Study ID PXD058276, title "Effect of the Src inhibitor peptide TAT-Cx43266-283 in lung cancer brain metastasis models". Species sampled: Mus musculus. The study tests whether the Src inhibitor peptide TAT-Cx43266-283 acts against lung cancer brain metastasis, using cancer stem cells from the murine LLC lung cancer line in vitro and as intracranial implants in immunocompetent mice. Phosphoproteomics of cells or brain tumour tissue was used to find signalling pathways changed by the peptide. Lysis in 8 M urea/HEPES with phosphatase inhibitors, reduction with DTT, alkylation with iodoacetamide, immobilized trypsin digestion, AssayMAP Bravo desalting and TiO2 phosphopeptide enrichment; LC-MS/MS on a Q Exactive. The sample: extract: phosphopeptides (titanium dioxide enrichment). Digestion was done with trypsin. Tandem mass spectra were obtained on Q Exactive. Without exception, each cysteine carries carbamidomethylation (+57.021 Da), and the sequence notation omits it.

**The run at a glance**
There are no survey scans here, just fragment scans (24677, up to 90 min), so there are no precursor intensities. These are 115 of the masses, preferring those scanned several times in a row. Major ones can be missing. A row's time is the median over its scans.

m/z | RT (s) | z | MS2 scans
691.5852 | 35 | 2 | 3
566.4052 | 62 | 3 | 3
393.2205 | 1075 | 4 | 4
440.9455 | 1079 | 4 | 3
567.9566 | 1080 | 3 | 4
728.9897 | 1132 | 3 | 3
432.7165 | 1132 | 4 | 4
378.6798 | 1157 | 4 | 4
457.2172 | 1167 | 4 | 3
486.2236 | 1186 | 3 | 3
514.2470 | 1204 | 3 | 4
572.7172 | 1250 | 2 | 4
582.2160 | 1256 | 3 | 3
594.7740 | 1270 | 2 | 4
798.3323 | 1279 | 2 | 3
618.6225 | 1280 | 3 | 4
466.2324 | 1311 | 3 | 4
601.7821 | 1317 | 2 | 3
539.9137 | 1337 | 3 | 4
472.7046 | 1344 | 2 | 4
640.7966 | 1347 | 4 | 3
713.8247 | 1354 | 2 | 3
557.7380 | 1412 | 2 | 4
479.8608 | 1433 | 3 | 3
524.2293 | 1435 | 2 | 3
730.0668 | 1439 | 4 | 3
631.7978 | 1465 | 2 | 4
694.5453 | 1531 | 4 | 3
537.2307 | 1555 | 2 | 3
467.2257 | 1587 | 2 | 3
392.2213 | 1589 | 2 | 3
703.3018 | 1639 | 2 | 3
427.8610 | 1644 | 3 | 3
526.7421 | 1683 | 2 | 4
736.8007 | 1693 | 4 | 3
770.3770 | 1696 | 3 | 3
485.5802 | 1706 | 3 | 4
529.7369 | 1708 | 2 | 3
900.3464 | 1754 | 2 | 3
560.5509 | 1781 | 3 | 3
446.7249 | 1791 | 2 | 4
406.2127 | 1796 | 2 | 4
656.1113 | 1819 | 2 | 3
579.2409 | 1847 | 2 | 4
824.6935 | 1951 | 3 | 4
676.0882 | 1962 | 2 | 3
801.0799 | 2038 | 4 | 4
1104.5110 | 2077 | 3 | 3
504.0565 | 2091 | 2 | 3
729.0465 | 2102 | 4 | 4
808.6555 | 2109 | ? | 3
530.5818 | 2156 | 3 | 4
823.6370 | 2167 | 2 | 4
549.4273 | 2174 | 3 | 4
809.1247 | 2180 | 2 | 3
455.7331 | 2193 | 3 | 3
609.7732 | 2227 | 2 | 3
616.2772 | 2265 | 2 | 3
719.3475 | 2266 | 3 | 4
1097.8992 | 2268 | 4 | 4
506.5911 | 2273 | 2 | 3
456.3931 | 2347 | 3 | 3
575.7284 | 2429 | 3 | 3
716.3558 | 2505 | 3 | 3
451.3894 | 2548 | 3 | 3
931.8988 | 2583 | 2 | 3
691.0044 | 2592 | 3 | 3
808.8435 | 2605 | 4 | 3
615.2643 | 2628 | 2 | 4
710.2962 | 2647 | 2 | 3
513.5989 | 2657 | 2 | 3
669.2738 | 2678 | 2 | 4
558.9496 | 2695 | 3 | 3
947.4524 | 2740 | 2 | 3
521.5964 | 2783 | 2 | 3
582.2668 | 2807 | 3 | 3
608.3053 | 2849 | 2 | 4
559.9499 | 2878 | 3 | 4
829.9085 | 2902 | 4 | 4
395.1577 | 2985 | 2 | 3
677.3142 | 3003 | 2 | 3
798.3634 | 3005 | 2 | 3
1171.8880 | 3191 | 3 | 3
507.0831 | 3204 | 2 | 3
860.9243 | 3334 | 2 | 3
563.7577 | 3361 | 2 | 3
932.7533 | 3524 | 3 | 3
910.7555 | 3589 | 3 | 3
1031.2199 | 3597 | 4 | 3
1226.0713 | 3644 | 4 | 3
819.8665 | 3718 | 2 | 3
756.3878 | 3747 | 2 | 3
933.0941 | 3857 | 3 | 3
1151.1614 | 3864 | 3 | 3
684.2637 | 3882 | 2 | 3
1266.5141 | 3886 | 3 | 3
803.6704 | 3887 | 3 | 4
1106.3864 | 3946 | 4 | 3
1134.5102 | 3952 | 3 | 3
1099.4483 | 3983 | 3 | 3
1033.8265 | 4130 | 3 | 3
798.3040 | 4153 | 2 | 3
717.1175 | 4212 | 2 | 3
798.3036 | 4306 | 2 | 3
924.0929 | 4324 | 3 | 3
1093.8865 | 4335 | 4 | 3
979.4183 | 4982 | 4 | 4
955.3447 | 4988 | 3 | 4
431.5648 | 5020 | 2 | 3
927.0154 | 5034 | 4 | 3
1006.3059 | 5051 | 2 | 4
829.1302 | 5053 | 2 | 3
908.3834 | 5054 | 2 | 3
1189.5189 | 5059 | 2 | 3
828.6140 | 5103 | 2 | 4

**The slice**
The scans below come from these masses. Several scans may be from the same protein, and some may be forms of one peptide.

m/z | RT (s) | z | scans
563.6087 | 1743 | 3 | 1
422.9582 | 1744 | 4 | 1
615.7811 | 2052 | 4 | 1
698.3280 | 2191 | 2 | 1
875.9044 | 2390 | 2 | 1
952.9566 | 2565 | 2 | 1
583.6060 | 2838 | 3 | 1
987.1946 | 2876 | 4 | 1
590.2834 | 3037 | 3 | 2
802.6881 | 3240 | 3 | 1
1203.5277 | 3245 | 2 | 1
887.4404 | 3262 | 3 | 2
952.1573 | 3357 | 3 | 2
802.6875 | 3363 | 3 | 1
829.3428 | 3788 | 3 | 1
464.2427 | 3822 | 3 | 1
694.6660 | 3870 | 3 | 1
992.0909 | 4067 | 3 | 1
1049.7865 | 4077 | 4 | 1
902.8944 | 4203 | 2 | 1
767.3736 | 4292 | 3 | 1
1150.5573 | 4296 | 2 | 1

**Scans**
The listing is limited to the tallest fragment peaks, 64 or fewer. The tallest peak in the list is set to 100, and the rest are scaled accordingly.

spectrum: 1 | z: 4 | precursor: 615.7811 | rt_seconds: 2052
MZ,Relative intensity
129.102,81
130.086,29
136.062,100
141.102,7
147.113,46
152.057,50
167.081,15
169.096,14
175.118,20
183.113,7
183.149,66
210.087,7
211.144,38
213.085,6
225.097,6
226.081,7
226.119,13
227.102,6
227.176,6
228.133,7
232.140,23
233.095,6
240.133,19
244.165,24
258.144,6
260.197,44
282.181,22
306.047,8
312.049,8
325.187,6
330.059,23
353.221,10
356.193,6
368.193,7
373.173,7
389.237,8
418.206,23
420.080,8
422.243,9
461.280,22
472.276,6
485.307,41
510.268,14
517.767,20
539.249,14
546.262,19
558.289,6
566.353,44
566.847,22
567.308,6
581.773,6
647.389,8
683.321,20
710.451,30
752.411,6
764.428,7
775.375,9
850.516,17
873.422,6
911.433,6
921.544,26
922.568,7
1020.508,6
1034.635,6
Fragment assignments: 175.118 (y1) | 226.119 (b2-18) | 227.102 (b2-17) | 232.140 (y2) | 373.173 (b3) | 418.206 (y4) | 539.249 (b5-98) | 546.262 (y5) | 581.773 (y10^2) | 683.321 (y6) | 911.433 (y8)
Sequence: KDEPS[Phospho]PLNLSHHNLDHQGEGR [85%] or KDEPSPLNLS[Phospho]HHNLDHQGEGR [5%]
Source protein: Ataxin-1-like (Atxn1l, P0C7T6)

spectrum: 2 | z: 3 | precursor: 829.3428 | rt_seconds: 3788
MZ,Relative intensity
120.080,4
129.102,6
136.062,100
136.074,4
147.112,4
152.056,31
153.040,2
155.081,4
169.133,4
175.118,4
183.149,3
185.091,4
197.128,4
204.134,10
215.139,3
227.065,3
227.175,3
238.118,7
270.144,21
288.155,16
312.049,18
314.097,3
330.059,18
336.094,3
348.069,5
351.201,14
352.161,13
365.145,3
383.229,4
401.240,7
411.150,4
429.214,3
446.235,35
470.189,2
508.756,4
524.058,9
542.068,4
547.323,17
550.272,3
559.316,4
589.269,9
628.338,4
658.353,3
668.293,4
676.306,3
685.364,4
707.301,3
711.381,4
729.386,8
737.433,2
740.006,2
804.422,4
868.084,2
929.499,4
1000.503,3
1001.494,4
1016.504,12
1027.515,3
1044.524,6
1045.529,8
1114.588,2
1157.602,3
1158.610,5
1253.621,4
Fragment assignments: 120.080 (immonium F) | 129.102 (y1-18) | 147.112 (y1) | 204.134 (y2) | 227.065 (b2-18) | 314.097 (b3-18) | 351.201 (y3) | 411.150 (b4-18) | 508.756 (y9^2) | 547.323 (y5) | 550.272 (y10-98^2) | 658.353 (y6-17) | 668.293 (b7-98) | 676.306 (y12^2) | 804.422 (y7) | 1016.504 (y9) | 1253.621 (y12-98)
Sequence: EDSPLGS[Phospho]PGSQPGT[Phospho]PDEQPVFGK [40%] or EDS[Phospho]PLGSPGSQPGT[Phospho]PDEQPVFGK [40%] or EDSPLGSPGS[Phospho]QPGT[Phospho]PDEQPVFGK [10%]
Source protein: Ermin (Ermn, Q5EBJ4)

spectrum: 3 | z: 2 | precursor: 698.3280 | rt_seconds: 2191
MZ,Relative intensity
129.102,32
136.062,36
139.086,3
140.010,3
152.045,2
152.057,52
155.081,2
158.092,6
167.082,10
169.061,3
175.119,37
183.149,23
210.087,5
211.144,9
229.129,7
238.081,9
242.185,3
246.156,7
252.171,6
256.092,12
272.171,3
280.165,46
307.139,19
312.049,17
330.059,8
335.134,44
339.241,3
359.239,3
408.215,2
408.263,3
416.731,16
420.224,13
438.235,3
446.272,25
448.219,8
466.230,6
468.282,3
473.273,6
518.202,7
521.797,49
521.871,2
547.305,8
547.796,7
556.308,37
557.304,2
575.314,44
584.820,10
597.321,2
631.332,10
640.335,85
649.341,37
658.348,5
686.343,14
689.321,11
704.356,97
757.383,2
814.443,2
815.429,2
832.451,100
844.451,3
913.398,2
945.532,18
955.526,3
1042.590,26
Fragment assignments: 158.092 (y1-17) | 169.061 (b2-18) | 175.119 (y1) | 183.149 (int(PL-28)) | 211.144 (int(PL)) | 229.129 (y2-17) | 242.185 (int(LK)) | 246.156 (y2) | 256.092 (b3-98) | 339.241 (int(PLK)) | 359.239 (y3) | 408.215 (y7-17^2) | 416.731 (y7^2) | 446.272 (y4) | 466.230 (b5-98) | 468.282 (int(PLKE)) | 473.273 (y8^2) | 521.797 (y9^2) | 556.308 (y10-98^2) | 557.304 (y5-18) | 575.314 (y5) | 584.820 (y11-98^2) | 597.321 (int(PLKEE)) | 649.341 (precursor-98^2) | 686.343 (y6-18) | 689.321 (precursor-18^2) | 704.356 (y6) | 814.443 (y7-18) | 815.429 (y7-17) | 832.451 (y7) | 945.532 (y8) | 1042.590 (y9)
Sequence: EGS[Phospho]PLKEESLAR [99%]
Source protein: Ermin (Ermn, Q5EBJ4)

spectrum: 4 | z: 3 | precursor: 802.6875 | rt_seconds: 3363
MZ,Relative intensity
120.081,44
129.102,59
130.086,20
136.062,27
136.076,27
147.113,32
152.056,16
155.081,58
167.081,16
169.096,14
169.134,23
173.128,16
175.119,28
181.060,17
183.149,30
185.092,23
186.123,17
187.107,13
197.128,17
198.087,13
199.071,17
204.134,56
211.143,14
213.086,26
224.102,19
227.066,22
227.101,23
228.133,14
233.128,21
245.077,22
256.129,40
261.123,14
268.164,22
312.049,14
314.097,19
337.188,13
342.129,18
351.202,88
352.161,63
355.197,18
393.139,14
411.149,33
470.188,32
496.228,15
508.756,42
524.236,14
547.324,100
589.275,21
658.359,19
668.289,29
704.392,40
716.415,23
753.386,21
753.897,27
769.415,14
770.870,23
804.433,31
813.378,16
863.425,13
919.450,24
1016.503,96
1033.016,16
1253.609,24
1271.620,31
Fragment assignments: 120.081 (immonium F) | 129.102 (y1-18) | 130.086 (y1-17) | 147.113 (y1) | 155.081 (int(PG)) | 167.081 (int(SP-18)) | 169.134 (int(PV-28)) | 183.149 (int(PL-28)) | 185.092 (int(SP)) | 186.123 (y2-18) | 187.107 (y2-17) | 197.128 (int(PV)) | 204.134 (y2) | 211.143 (int(PL)) | 213.086 (int(PD)) | 227.066 (b2-18) | 245.077 (b2) | 256.129 (int(PGT)) | 268.164 (int(PLG)) | 314.097 (b3-18) | 342.129 (int(PDE)) | 351.202 (y3) | 355.197 (int(SPLG)) | 411.149 (b4-18) | 470.188 (int(PDEQ)) | 508.756 (y9^2) | 524.236 (b5-18) | 547.324 (y5) | 658.359 (y6-17) | 668.289 (b7-98) | 919.450 (y8) | 1016.503 (y9) | 1253.609 (y12-18) | 1271.620 (y12)
Sequence: EDSPLGS[Phospho]PGSQPGTPDEQPVFGK [35%] or EDS[Phospho]PLGSPGSQPGTPDEQPVFGK [35%] or EDSPLGSPGS[Phospho]QPGTPDEQPVFGK [15%]
Source protein: Ermin (Ermn, Q5EBJ4)

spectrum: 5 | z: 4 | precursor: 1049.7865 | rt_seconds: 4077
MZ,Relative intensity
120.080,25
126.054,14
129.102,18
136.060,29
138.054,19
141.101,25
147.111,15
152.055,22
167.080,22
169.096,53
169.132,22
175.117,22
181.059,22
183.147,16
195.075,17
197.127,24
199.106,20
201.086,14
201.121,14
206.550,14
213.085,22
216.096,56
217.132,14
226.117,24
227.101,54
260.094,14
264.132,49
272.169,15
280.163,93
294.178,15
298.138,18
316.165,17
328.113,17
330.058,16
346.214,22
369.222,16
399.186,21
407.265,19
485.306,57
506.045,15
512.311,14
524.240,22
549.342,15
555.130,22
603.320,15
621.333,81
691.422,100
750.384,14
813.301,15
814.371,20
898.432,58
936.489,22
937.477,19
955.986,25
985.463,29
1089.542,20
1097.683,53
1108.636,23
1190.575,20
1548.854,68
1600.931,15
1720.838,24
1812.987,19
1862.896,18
Fragment assignments: 120.080 (immonium F) | 175.117 (y1) | 216.096 (b2) | 272.169 (y2) | 294.178 (int(PPV)) | 298.138 (int(EPA)) | 316.165 (int(PAF)) | 346.214 (y6^2) | 369.222 (y3) | 407.265 (int(PPVI)) | 549.342 (y10^2) | 621.333 (int(PQGPLQ)) | 691.422 (y6) | 1097.683 (y10) | 1548.854 (y14) | 1812.987 (y17-17)
Sequence: SQPEPAET[Phospho]PSTLLPAFPQGPLQPPSPPPCPPVIPPKPPR [40%] or SQPEPAETPS[Phospho]TLLPAFPQGPLQPPSPPPCPPVIPPKPPR [10%]
Source protein: Arf-GAP with Rho-GAP domain, ANK repeat and PH domain-containing protein 1 (Arap1, Q4LDD4), if the peptide is right

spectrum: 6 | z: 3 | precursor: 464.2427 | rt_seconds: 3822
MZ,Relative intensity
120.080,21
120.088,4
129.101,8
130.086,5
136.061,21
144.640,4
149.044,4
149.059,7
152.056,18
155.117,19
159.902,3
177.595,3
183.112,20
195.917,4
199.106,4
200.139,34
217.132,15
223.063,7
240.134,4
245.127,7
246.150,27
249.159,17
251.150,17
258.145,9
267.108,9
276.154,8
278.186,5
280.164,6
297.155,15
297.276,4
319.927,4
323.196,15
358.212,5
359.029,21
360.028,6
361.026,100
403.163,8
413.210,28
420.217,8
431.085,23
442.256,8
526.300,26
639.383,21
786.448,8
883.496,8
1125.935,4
Fragment assignments: 120.080 (immonium F) | 129.101 (y1-18) | 130.086 (y1-17) | 200.139 (a2) | 258.145 (y2-18) | 276.154 (y2) | 297.155 (b3-98) | 358.212 (int(LPF)) | 413.210 (y3) | 442.256 (y7^2) | 526.300 (y4) | 639.383 (y5) | 786.448 (y6) | 883.496 (y7)
Sequence: NLS[Phospho]LPFILHEK [99%]
Source protein: Cationic amino acid transporter 2 (Slc7a2, P18581)

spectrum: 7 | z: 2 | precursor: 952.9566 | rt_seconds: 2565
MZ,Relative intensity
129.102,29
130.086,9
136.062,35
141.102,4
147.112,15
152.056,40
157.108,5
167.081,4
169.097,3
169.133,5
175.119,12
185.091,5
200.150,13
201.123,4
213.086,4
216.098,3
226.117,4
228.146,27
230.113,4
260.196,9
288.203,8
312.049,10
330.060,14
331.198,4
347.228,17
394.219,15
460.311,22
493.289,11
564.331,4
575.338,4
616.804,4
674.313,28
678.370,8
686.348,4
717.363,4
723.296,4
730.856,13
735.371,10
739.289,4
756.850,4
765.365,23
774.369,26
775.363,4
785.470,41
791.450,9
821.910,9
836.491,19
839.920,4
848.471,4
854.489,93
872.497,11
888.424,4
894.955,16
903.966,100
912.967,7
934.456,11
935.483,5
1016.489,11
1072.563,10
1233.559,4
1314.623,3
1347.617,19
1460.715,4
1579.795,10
Fragment assignments: 129.102 (y1-18) | 130.086 (y1-17) | 141.102 (int(AP-28)) | 147.112 (y1) | 169.097 (int(AP)) | 200.150 (a2) | 201.123 (int(LS)) | 228.146 (b2) | 260.196 (y2) | 347.228 (y3) | 394.219 (b4-98) | 460.311 (y4) | 493.289 (b5-98) | 564.331 (b6-98) | 575.338 (y5) | 616.804 (b12-98^2) | 674.313 (b13-98^2) | 678.370 (b7-98) | 717.363 (y6-18) | 723.296 (b13^2) | 730.856 (b14-98^2) | 735.371 (y6) | 774.369 (b15-98^2) | 791.450 (b8-98) | 848.471 (b9-98) | 903.966 (precursor-98^2) | 1016.489 (y9) | 1072.563 (b11-98) | 1347.617 (b13-98) | 1460.715 (b14-98) | 1579.795 (y15-98)
Sequence: RAPS[Phospho]VANIGSHCDLSLK [99%]
Source protein: Filamin-A (Flna, Q8BTM8)

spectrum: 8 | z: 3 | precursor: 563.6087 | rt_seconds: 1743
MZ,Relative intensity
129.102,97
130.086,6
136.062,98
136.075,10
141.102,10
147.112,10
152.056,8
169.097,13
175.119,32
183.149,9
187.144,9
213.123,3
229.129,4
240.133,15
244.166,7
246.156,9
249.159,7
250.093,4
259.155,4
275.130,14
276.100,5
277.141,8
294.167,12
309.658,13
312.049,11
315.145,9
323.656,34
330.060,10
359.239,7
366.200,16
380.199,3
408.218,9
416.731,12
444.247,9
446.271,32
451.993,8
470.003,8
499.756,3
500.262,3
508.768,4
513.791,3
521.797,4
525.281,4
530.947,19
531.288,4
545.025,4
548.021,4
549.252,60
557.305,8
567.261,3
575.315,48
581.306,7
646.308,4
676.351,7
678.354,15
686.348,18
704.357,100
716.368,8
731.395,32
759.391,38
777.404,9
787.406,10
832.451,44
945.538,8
Relative to scan 3, the neutral mass is about 293.16 Da heavier. Shared peaks include that scan's y3, y4, y5, y6, y7, y7^2, y8 and y9^2.
Fragment assignments: 175.119 (y1) | 229.129 (y2-17) | 246.156 (y2) | 275.130 (b5-98^2) | 277.141 (b2-17) | 294.167 (b2) | 323.656 (b6-98^2) | 359.239 (y3) | 380.199 (b7-98^2) | 408.218 (y7-17^2) | 416.731 (y7^2) | 444.247 (b8-98^2) | 446.271 (y4) | 508.768 (b9-98^2) | 521.797 (y9^2) | 530.947 (precursor-98^3) | 549.252 (b5-98) | 557.305 (y5-18) | 575.315 (y5) | 646.308 (b6-98) | 686.348 (y6-18) | 704.357 (y6) | 759.391 (b7-98) | 832.451 (y7) | 945.538 (y8)
Sequence: HREGS[Phospho]PLKEESLAR [99%]
Source protein: Ermin (Ermn, Q5EBJ4)

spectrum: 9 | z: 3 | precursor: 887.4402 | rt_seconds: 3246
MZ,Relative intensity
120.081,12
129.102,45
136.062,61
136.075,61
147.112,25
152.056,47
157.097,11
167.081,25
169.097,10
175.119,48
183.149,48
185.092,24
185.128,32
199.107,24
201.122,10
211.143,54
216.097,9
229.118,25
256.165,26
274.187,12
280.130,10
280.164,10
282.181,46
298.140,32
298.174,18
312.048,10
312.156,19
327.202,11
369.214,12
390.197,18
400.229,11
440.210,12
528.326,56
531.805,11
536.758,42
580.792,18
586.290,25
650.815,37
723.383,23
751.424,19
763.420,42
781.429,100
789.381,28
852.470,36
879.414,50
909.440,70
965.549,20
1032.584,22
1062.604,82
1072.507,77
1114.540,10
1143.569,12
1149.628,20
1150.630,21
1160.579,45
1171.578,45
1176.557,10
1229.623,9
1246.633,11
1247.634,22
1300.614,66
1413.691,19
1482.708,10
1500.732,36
Fragment assignments: nothing assigned
Sequence: unassigned

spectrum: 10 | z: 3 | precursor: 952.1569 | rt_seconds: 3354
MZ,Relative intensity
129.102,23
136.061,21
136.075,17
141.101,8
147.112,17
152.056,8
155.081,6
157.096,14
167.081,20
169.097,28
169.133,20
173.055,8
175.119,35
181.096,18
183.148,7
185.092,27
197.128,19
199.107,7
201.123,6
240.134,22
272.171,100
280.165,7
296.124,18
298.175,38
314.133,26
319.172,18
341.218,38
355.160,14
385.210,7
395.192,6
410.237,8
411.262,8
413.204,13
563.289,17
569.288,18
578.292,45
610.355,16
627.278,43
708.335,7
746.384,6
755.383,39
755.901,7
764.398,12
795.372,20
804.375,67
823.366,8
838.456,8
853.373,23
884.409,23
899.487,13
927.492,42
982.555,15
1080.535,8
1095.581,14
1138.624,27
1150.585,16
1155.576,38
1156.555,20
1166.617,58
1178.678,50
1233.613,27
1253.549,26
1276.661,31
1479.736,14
Fragment assignments: 129.102 (y1-18) | 147.112 (y1) | 240.134 (int(APA)) | 280.165 (int(PVT-18)) | 296.124 (int(PSE-18)) | 298.175 (int(PVT)) | 314.133 (int(PSE)) | 341.218 (y3) | 385.210 (b6^2) | 410.237 (y4-98) | 413.204 (int(PSEV)) | 610.355 (y6-98) | 708.335 (y6) | 838.456 (b7-18) | 927.492 (b8) | 982.555 (y10-98) | 1080.535 (y10) | 1095.581 (b10) | 1138.624 (a11) | 1155.576 (y23-17^2) | 1166.617 (b11) | 1178.678 (y12-98) | 1276.661 (y12) | 1479.736 (b14)
Sequence: LREELQSAPAAPSEVPVTTAVSLS[Phospho]PPK [80%] or LREELQSAPAAPSEVPVTTAVS[Phospho]LSPPK [5%]
Source protein: 40S small subunit processome assembly factor 1 (Fsaf1, Q8CIL4)

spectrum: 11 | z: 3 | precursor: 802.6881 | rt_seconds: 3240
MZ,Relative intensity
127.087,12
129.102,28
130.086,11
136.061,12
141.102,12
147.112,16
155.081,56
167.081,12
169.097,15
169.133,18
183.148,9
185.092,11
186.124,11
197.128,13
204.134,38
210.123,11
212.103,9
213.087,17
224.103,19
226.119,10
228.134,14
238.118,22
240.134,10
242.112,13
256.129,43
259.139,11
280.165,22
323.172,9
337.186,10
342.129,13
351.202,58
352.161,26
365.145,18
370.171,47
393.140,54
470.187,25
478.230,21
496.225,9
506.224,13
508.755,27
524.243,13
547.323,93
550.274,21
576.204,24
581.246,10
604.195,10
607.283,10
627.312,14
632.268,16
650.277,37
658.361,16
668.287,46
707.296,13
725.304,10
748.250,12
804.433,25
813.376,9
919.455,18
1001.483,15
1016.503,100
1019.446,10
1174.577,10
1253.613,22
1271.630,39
Fragment assignments: 127.087 (int(PG-28)) | 129.102 (y1-18) | 130.086 (y1-17) | 147.112 (y1) | 155.081 (int(PG)) | 167.081 (int(SP-18)) | 169.133 (int(PV-28)) | 185.092 (int(SP)) | 186.124 (y2-18) | 197.128 (int(PV)) | 204.134 (y2) | 213.087 (int(PD)) | 224.103 (int(GSP-18)) | 226.119 (int(QP)) | 238.118 (int(PGT-18)) | 242.112 (int(GSP)) | 256.129 (int(PGT)) | 342.129 (int(PDE)) | 351.202 (y3) | 370.171 (int(PGSQ)) | 470.187 (int(PDEQ)) | 508.755 (y9^2) | 524.243 (int(PGSQPG)) | 547.323 (y5) | 550.274 (y10-18^2) | 604.195 (b5-18) | 627.312 (y12-18^2) | 658.361 (y6-17) | 668.287 (b7-98) | 748.250 (b7-18) | 919.455 (y8) | 1016.503 (y9) | 1174.577 (y11) | 1253.613 (y12-18) | 1271.630 (y12)
Sequence: EDS[Phospho]PLGSPGSQPGTPDEQPVFGK [80%] or EDSPLGS[Phospho]PGSQPGTPDEQPVFGK [15%]
Source protein: Ermin (Ermn, Q5EBJ4)

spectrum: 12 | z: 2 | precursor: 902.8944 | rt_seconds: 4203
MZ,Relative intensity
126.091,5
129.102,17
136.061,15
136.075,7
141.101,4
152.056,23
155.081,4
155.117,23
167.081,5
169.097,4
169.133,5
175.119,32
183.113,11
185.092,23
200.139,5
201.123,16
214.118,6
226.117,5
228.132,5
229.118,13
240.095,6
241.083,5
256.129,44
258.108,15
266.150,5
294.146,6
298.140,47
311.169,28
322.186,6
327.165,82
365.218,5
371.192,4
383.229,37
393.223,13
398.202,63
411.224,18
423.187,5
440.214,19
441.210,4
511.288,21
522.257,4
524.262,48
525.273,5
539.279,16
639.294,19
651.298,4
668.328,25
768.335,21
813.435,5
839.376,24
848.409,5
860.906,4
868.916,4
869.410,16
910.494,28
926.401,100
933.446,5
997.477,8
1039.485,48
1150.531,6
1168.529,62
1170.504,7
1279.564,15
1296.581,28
Fragment assignments: 175.119 (y1) | 201.123 (a2) | 229.118 (b2) | 240.095 (int(QE-18)) | 258.108 (int(QE)) | 298.140 (b3-98) | 322.186 (y2) | 371.192 (int(LQE)) | 393.223 (y3) | 411.224 (b4-98) | 524.262 (y4) | 539.279 (b5-98) | 639.294 (y5) | 668.328 (b6-98) | 768.335 (y6) | 839.376 (y7) | 926.401 (y8) | 1039.485 (y9) | 1150.531 (y10-18) | 1168.529 (y10) | 1279.564 (y11-17) | 1296.581 (y11)
Sequence: DLS[Phospho]LQEISAEDMAFR [99%]
Source protein: Ermin (Ermn, Q5EBJ4)

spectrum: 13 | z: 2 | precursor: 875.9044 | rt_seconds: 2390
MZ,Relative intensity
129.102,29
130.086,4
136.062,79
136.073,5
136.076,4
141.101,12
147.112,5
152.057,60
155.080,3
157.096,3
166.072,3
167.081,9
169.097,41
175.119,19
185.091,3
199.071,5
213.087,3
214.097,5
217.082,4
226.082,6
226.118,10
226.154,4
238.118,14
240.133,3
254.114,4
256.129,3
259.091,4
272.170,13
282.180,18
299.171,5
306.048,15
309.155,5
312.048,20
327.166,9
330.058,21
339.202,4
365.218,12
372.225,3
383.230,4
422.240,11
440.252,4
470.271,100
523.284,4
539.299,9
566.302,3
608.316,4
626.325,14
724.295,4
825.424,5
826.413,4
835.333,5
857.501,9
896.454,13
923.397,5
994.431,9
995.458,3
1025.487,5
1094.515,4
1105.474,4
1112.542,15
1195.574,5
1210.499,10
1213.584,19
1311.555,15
Fragment assignments: 175.119 (y1) | 238.118 (b3-18) | 256.129 (b3) | 282.180 (int(PAL)) | 299.171 (a4) | 309.155 (b4-18) | 327.166 (b4) | 383.230 (int(TPAL)) | 422.240 (b5-18) | 440.252 (b5) | 470.271 (y4) | 523.284 (b6-18) | 539.299 (y5-98) | 626.325 (y6-98) | 724.295 (y6) | 825.424 (y8-98) | 835.333 (y7-17) | 896.454 (y9-98) | 923.397 (y8) | 994.431 (y9) | 1105.474 (y10-18) | 1112.542 (y11-98) | 1210.499 (y11) | 1213.584 (y12-98) | 1311.555 (y12)
Sequence: GTPALTSEAAQSS[Phospho]PPTR [95%]
Source protein: Ras-associating and dilute domain-containing protein (Radil, Q69Z89)

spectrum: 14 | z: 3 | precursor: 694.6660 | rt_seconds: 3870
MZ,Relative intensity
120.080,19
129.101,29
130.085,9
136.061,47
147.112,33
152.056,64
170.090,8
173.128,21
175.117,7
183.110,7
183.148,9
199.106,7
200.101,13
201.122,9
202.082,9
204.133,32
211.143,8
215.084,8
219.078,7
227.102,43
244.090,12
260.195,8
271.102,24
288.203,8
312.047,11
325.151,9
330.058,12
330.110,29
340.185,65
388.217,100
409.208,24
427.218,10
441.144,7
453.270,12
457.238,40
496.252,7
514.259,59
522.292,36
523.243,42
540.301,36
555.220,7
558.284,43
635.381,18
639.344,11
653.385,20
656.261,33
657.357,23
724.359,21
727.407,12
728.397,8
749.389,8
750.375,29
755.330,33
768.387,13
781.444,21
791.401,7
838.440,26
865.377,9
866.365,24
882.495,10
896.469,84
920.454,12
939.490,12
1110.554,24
Fragment assignments: 129.101 (y1-18) | 130.085 (y1-17) | 147.112 (y1) | 173.128 (int(IS-28)) | 183.110 (int(IS-18)) | 183.148 (a2) | 199.106 (int(PE-28)) | 200.101 (int(AQ)) | 201.122 (int(IS)) | 204.133 (y2) | 211.143 (b2) | 227.102 (int(PE)) | 244.090 (int(QD)) | 340.185 (b3) | 388.217 (y4) | 427.218 (int(PEIS)) | 453.270 (b4) | 457.238 (y5-98) | 522.292 (b5-18) | 540.301 (b5) | 555.220 (y5) | 558.284 (y6-98) | 635.381 (b6-18) | 653.385 (b6) | 656.261 (y6) | 657.357 (y7-98) | 755.330 (y7) | 781.444 (b7) | 865.377 (y8-18) | 866.365 (y8-17) | 896.469 (b8) | 1110.554 (b10-18)
Sequence: IPEISIQDMTAQVTS[Phospho]PSGK [98%]
Source protein: Filamin-A (Flna, Q8BTM8)

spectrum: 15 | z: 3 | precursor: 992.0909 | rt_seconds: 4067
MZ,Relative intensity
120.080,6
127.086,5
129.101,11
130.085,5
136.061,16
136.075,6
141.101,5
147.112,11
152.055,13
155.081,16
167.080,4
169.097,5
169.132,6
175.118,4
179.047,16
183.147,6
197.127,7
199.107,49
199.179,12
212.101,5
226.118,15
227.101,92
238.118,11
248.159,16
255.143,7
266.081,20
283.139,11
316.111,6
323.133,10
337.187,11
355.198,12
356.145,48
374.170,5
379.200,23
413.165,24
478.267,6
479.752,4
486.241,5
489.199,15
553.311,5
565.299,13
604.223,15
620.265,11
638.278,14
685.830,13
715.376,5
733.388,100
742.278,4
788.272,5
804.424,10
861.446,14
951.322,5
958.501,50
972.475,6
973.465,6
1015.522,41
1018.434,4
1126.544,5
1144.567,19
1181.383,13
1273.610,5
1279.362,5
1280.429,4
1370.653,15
Fragment assignments: 120.080 (immonium F) | 127.086 (int(GP-28)) | 129.101 (y1-18) | 130.085 (y1-17) | 136.075 (immonium Y) | 141.101 (int(AP-28)) | 147.112 (y1) | 155.081 (int(GP)) | 169.097 (int(AP)) | 169.132 (int(VP-28)) | 197.127 (int(VP)) | 199.107 (int(PE-28)) | 199.179 (a2) | 212.101 (int(GPG)) | 226.118 (int(PGA)) | 227.101 (int(PE)) | 248.159 (y2) | 283.139 (int(GPGA)) | 316.111 (int(EEG)) | 355.198 (int(PASV)) | 356.145 (int(PEE)) | 374.170 (int(PEF)) | 379.200 (y3) | 413.165 (int(PEEG)) | 478.267 (y4) | 479.752 (y10^2) | 489.199 (int(PEFD)) | 565.299 (y5) | 604.223 (int(PEFDD)) | 685.830 (y14^2) | 733.388 (y7) | 804.424 (y8) | 861.446 (y9) | 958.501 (y10) | 1015.522 (y11) | 1126.544 (y12-18) | 1144.567 (y12) | 1273.610 (y13) | 1370.653 (y14)
Sequence: LLPEFDDS[Phospho]DYDDVPEEGPGAPASVMTK [75%] or LLPEFDDSDY[Phospho]DDVPEEGPGAPASVMTK [25%]
Source protein: Arf-GAP with Rho-GAP domain, ANK repeat and PH domain-containing protein 1 (Arap1, Q4LDD4)

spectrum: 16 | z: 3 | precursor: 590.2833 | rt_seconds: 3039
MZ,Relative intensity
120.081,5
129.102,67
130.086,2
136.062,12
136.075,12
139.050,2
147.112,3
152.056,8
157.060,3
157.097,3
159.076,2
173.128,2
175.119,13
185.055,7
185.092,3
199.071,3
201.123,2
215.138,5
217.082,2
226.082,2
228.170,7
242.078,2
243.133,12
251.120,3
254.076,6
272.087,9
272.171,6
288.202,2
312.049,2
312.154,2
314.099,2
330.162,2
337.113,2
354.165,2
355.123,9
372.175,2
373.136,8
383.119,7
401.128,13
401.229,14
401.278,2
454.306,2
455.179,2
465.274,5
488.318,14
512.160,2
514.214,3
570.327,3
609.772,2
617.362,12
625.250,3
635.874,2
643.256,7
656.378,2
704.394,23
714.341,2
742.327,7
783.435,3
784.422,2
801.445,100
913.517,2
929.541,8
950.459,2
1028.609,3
Fragment assignments: 157.097 (int(PS-28)) | 173.128 (int(SL-28)) | 175.119 (y1) | 185.055 (b2-98) | 185.092 (int(PS)) | 199.071 (int(SE-18)) | 201.123 (int(SL)) | 215.138 (int(EL-28)) | 217.082 (int(SE)) | 228.170 (int(VK)) | 243.133 (int(EL)) | 272.087 (b3-98) | 288.202 (y2) | 354.165 (int(ELE-18)) | 372.175 (int(ELE)) | 401.128 (b4-98) | 401.229 (y7^2) | 465.274 (y8^2) | 488.318 (y4) | 514.214 (b5-98) | 570.327 (y10-18^2) | 617.362 (y5) | 635.874 (y11^2) | 643.256 (b6-98) | 704.394 (y6) | 742.327 (b7-98) | 783.435 (y7-18) | 784.422 (y7-17) | 801.445 (y7) | 929.541 (y8) | 1028.609 (y9)
Sequence: S[Phospho]DSELEVKPSESLLR [80%] or SDS[Phospho]ELEVKPSESLLR [20%]
Source protein: Phosphatidate phosphatase LPIN2 (Lpin2, Q99PI5)

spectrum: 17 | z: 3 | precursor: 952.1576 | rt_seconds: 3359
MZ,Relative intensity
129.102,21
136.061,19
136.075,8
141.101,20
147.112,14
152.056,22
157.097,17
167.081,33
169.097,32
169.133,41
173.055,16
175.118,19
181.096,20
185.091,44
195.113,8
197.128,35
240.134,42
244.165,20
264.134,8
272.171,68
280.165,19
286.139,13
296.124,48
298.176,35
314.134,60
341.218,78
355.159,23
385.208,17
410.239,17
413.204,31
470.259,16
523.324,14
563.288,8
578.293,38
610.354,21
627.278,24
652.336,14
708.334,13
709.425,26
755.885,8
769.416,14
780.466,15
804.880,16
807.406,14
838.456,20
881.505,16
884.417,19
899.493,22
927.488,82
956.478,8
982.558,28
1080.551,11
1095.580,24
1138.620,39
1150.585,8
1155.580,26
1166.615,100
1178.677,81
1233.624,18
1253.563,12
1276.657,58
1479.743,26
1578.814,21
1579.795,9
Fragment assignments: 129.102 (y1-18) | 141.101 (int(AP-28)) | 147.112 (y1) | 157.097 (int(PS-28)) | 167.081 (int(PS-18)) | 169.097 (int(AP)) | 169.133 (int(VP-28)) | 185.091 (int(PS)) | 195.113 (int(PP)) | 197.128 (int(VP)) | 240.134 (int(APA)) | 244.165 (y2) | 280.165 (int(PVT-18)) | 296.124 (int(PSE-18)) | 298.176 (int(PVT)) | 314.134 (int(PSE)) | 341.218 (y3) | 410.239 (y4-98) | 413.204 (int(PSEV)) | 470.259 (int(PVTTA)) | 523.324 (y5-98) | 610.354 (y6-98) | 708.334 (y6) | 709.425 (y7-98) | 769.416 (b6) | 780.466 (y8-98) | 807.406 (y7) | 881.505 (y9-98) | 899.493 (a8) | 927.488 (b8) | 982.558 (y10-98) | 1095.580 (b10) | 1138.620 (a11) | 1155.580 (y23-17^2) | 1166.615 (b11) | 1178.677 (y12-98) | 1276.657 (y12) | 1479.743 (b14) | 1578.814 (b15)
Sequence: LREELQSAPAAPSEVPVTTAVSLS[Phospho]PPK [99%]
Source protein: 40S small subunit processome assembly factor 1 (Fsaf1, Q8CIL4)

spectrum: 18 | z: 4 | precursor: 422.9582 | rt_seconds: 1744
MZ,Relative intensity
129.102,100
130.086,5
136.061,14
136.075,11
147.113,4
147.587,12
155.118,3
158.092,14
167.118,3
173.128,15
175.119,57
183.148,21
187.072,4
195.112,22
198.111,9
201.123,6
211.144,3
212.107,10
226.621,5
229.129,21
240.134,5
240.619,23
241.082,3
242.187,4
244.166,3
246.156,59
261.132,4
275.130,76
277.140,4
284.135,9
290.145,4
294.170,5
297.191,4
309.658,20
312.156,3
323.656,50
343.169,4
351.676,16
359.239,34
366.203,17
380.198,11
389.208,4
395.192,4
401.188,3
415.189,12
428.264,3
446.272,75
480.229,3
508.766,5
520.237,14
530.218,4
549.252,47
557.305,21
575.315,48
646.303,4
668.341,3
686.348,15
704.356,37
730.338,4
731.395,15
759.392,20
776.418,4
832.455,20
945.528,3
The same neutral mass as scan 8, at another charge and at about the same time. Recurring here: that scan's y1, y2, y3, y4, y5, y6, y7 and y8.
Fragment assignments: 147.587 (b2^2) | 158.092 (y1-17) | 173.128 (int(SL-28)) | 175.119 (y1) | 183.148 (int(PL-28)) | 187.072 (int(EG)) | 201.123 (int(SL)) | 211.144 (int(PL)) | 212.107 (b3^2) | 229.129 (y2-17) | 240.619 (b4^2) | 242.187 (int(LK)) | 246.156 (y2) | 275.130 (b5-98^2) | 277.140 (b2-17) | 294.170 (b2) | 323.656 (b6-98^2) | 343.169 (int(REG)) | 359.239 (y3) | 380.198 (b7-98^2) | 415.189 (b10^3) | 428.264 (y4-18) | 446.272 (y4) | 480.229 (b4) | 508.766 (b9-98^2) | 549.252 (b5-98) | 557.305 (y5-18) | 575.315 (y5) | 646.303 (b6-98) | 686.348 (y6-18) | 704.356 (y6) | 759.392 (b7-98) | 832.455 (y7) | 945.528 (y8)
Sequence: HREGS[Phospho]PLKEESLAR [99%]
Source protein: Ermin (Ermn, Q5EBJ4)

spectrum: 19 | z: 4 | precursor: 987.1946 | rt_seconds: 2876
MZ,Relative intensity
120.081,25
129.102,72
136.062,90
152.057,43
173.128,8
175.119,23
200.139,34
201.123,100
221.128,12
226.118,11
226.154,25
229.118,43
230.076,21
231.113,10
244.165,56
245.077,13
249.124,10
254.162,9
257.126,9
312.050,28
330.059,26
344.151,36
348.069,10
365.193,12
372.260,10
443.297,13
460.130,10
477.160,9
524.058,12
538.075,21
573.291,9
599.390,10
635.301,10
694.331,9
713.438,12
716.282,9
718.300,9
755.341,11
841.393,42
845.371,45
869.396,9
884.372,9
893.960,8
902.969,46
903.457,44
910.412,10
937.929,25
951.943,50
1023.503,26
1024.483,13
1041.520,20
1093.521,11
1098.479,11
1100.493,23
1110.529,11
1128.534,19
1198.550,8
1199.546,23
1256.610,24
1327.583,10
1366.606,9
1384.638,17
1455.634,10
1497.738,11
Fragment assignments: 129.102 (y1-18) | 201.123 (a2) | 226.154 (y2-18) | 229.118 (b2) | 244.165 (y2) | 344.151 (b3) | 372.260 (y3) | 443.297 (y4) | 599.390 (y6) | 713.438 (y7) | 716.282 (b6) | 902.969 (y18-98^2) | 951.943 (y18^2) | 1100.493 (b9) | 1455.634 (b12)
Sequence: DLDENEVERPEEENASANPPS[Phospho]GIEEEAAENGVAKPK selected as M+2 [85%]
Source protein: Pre-mRNA 3'-end-processing factor FIP1 (Fip1l1, Q9D824)

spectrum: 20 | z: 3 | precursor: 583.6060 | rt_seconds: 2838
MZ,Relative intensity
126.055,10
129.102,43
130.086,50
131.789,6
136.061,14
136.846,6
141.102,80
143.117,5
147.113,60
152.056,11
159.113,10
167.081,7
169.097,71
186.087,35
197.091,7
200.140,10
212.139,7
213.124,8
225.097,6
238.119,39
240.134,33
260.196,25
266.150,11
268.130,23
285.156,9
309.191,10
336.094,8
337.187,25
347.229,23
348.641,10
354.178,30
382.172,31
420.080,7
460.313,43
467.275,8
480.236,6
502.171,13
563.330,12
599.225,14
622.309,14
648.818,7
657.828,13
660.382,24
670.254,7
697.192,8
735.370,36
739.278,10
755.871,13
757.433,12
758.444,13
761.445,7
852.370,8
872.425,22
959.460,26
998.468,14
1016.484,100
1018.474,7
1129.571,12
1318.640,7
Against scan 7, the neutral mass is about 156.10 Da lighter. The peaks in common include scan 7's y1, y2, y3, y4, y6 and y9.
Fragment assignments: 129.102 (y1-18) | 130.086 (y1-17) | 141.102 (a2) | 147.113 (y1) | 169.097 (b2) | 186.087 (int(AN)) | 225.097 (int(SH)) | 238.119 (b3-98) | 260.196 (y2) | 285.156 (int(VAN)) | 336.094 (b3) | 337.187 (b4-98) | 347.229 (y3) | 460.313 (y4) | 480.236 (y8^2) | 622.309 (y11^2) | 648.818 (y12-18^2) | 657.828 (y12^2) | 735.370 (y6) | 872.425 (y7) | 959.460 (y8) | 998.468 (y9-18) | 1016.484 (y9) | 1129.571 (y10)
Sequence: APS[Phospho]VANIGSHCDLSLK [99%]
Source protein: Filamin-A (Flna, Q8BTM8)

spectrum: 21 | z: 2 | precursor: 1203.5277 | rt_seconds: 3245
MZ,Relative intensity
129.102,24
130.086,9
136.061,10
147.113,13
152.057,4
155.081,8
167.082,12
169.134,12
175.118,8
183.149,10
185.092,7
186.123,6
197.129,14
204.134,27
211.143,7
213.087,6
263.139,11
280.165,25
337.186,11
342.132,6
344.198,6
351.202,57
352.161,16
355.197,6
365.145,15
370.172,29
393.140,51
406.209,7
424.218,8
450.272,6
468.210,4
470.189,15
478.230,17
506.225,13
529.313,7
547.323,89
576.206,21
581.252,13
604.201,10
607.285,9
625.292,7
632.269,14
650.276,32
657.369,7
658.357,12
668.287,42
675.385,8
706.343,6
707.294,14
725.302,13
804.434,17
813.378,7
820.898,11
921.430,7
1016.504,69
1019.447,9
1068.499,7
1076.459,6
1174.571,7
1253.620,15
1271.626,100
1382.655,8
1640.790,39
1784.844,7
Fragment assignments: 129.102 (y1-18) | 130.086 (y1-17) | 147.113 (y1) | 155.081 (int(PG)) | 167.082 (int(SP-18)) | 169.134 (int(PV-28)) | 183.149 (int(PL-28)) | 185.092 (int(SP)) | 186.123 (y2-18) | 197.129 (int(PV)) | 204.134 (y2) | 211.143 (int(PL)) | 213.087 (int(PD)) | 342.132 (int(PDE)) | 344.198 (int(PVF)) | 351.202 (y3) | 355.197 (int(PLGS)) | 370.172 (int(PGSQ)) | 450.272 (y4) | 468.210 (int(PGTPD)) | 470.189 (int(PDEQ)) | 547.323 (y5) | 581.252 (b6-98) | 604.201 (b5-18) | 658.357 (y6-17) | 668.287 (b7-98) | 675.385 (y6) | 820.898 (y16^2) | 1016.504 (y9) | 1174.571 (y11) | 1253.620 (y12-18) | 1271.626 (y12) | 1382.655 (y13-17) | 1640.790 (y16) | 1784.844 (y18)
Sequence: EDS[Phospho]PLGSPGSQPGTPDEQPVFGK [99%]
Source protein: Ermin (Ermn, Q5EBJ4)

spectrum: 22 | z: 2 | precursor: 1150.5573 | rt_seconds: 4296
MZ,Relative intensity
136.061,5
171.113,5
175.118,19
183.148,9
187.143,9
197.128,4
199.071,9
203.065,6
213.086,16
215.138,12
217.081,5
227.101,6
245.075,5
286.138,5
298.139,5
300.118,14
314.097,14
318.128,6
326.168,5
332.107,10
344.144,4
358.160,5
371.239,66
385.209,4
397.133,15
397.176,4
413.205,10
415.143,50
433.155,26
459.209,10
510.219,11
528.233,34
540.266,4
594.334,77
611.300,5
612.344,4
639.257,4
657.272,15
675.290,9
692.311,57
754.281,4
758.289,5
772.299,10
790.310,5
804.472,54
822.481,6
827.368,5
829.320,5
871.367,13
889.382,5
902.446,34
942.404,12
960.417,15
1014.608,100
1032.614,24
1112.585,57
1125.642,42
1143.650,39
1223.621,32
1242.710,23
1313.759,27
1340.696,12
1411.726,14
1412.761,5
Fragment assignments: 171.113 (int(VA)) | 175.118 (y1) | 187.143 (int(TI-28)) | 197.128 (int(PV)) | 199.071 (int(SE-18)) | 203.065 (b2) | 215.138 (int(TI)) | 217.081 (int(SE)) | 227.101 (int(EP)) | 245.075 (int(ED)) | 286.138 (int(DVA)) | 300.118 (int(SET-18)) | 314.097 (b3-18) | 318.128 (int(SET)) | 326.168 (int(VEP)) | 332.107 (b3) | 344.144 (int(EDV)) | 358.160 (int(IED)) | 371.239 (y3) | 385.209 (int(DVAV)) | 415.143 (b4-18) | 433.155 (b4) | 459.209 (int(TIED)) | 528.233 (b5-18) | 594.334 (y6-98) | 657.272 (b6-18) | 692.311 (y6) | 772.299 (b7-18) | 790.310 (b7) | 804.472 (y8-98) | 871.367 (b8-18) | 889.382 (b8) | 902.446 (y8) | 942.404 (b9-18) | 960.417 (b9) | 1014.608 (y10-98) | 1112.585 (y10) | 1143.650 (y11-98) | 1223.621 (y11-18) | 1242.710 (y12-98) | 1313.759 (y13-98) | 1340.696 (y12) | 1411.726 (y13)
Sequence: DSETIEDVAVEPLPLPGS[Phospho]PVR [99%]
Source protein: 40S small subunit processome assembly factor 1 (Fsaf1, Q8CIL4)

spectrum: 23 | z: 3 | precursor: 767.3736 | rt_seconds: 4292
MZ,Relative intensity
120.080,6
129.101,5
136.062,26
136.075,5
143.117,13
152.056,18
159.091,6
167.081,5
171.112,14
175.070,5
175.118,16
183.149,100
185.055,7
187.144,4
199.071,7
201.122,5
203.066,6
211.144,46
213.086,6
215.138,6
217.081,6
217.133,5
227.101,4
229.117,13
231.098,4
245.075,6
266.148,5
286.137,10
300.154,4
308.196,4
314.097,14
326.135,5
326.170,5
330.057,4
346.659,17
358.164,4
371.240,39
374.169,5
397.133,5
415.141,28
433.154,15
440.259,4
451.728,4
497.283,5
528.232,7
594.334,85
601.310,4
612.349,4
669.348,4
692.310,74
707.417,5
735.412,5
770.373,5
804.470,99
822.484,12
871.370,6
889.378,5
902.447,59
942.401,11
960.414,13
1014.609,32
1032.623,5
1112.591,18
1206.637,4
The same neutral mass as scan 22, in a different charge state and at about the same time. Recurring here: that scan's b4, b8, b9, y1, y3, y6, y8 and y10.
Fragment assignments: 143.117 (int(VA-28)) | 171.112 (int(VA)) | 175.070 (a2) | 175.118 (y1) | 183.149 (int(PL-28)) | 185.055 (b2-18) | 187.144 (int(TI-28)) | 199.071 (int(SE-18)) | 201.122 (int(VE-28)) | 203.066 (b2) | 211.144 (int(PL)) | 213.086 (int(ET-18)) | 215.138 (int(TI)) | 217.081 (int(SE)) | 227.101 (int(EP)) | 229.117 (int(VE)) | 231.098 (int(ET)) | 245.075 (int(ED)) | 286.137 (int(DVA)) | 300.154 (int(AVE)) | 308.196 (int(PLP)) | 314.097 (b3-18) | 326.170 (int(VEP)) | 346.659 (y6^2) | 371.240 (y3) | 415.141 (b4-18) | 433.154 (b4) | 440.259 (y4-98) | 451.728 (y8^2) | 497.283 (y5-98) | 528.232 (b5-18) | 594.334 (y6-98) | 692.310 (y6) | 707.417 (y7-98) | 804.470 (y8-98) | 871.370 (b8-18) | 889.378 (b8) | 902.447 (y8) | 942.401 (b9-18) | 960.414 (b9) | 1014.609 (y10-98) | 1112.591 (y10)
Sequence: DSETIEDVAVEPLPLPGS[Phospho]PVR [99%]
Source protein: 40S small subunit processome assembly factor 1 (Fsaf1, Q8CIL4)

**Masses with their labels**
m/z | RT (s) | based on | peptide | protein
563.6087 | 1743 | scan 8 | HREGS[Phospho]PLKEESLAR | Ermn
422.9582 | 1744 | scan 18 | HREGS[Phospho]PLKEESLAR | Ermn
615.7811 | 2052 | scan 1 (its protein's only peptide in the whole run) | KDEPS[Phospho]PLNLSHHNLDHQGEGR (site uncertain) | Atxn1l (rests on one peptide)
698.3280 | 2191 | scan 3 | EGS[Phospho]PLKEESLAR | Ermn
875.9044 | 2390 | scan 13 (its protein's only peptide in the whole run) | GTPALTSEAAQSS[Phospho]PPTR | Radil (rests on one peptide)
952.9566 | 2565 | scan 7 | RAPS[Phospho]VANIGSHCDLSLK | Flna
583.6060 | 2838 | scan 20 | APS[Phospho]VANIGSHCDLSLK | Flna
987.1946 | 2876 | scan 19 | DLDENEVERPEEENASANPPS[Phospho]GIEEEAAENGVAKPK selected as M+2 | Fip1l1
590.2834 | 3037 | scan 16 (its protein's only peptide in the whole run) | S[Phospho]DSELEVKPSESLLR (site uncertain) | Lpin2 (rests on one peptide)
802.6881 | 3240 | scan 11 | EDS[Phospho]PLGSPGSQPGTPDEQPVFGK (site uncertain) | Ermn
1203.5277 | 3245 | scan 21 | EDS[Phospho]PLGSPGSQPGTPDEQPVFGK | Ermn
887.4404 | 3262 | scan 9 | no label | -
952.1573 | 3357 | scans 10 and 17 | LREELQSAPAAPSEVPVTTAVSLS[Phospho]PPK | Fsaf1
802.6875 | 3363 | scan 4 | EDSPLGS[Phospho]PGSQPGTPDEQPVFGK (site uncertain) | Ermn
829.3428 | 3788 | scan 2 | EDSPLGS[Phospho]PGSQPGT[Phospho]PDEQPVFGK (site uncertain) | Ermn
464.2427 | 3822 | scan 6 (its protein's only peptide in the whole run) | NLS[Phospho]LPFILHEK | Slc7a2 (rests on one peptide)
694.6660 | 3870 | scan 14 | IPEISIQDMTAQVTS[Phospho]PSGK | Flna
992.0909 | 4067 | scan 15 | LLPEFDDS[Phospho]DYDDVPEEGPGAPASVMTK (site uncertain) | Arap1
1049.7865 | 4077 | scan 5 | SQPEPAET[Phospho]PSTLLPAFPQGPLQPPSPPPCPPVIPPKPPR (only a guess) | Arap1, if the peptide is right
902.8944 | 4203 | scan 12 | DLS[Phospho]LQEISAEDMAFR | Ermn
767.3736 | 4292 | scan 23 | DSETIEDVAVEPLPLPGS[Phospho]PVR | Fsaf1
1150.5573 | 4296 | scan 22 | DSETIEDVAVEPLPLPGS[Phospho]PVR | Fsaf1

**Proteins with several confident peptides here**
- Scans 2, 3, 4, 8, 11, 12, 18 and 21: 4 peptides of Ermin (Ermn, Q5EBJ4). These scans cover residues 96-110 and 207-243 of its 281 residues.
- Scans 7, 14 and 20: 3 peptides of Filamin-A (Flna, Q8BTM8). These scans cover residues 2149-2184 of its 2647 residues.
- Scans 10, 17, 22 and 23: 2 peptides of 40S small subunit processome assembly factor 1 (Fsaf1, Q8CIL4). These scans cover residues 50-70 and 83-109 of its 281 residues.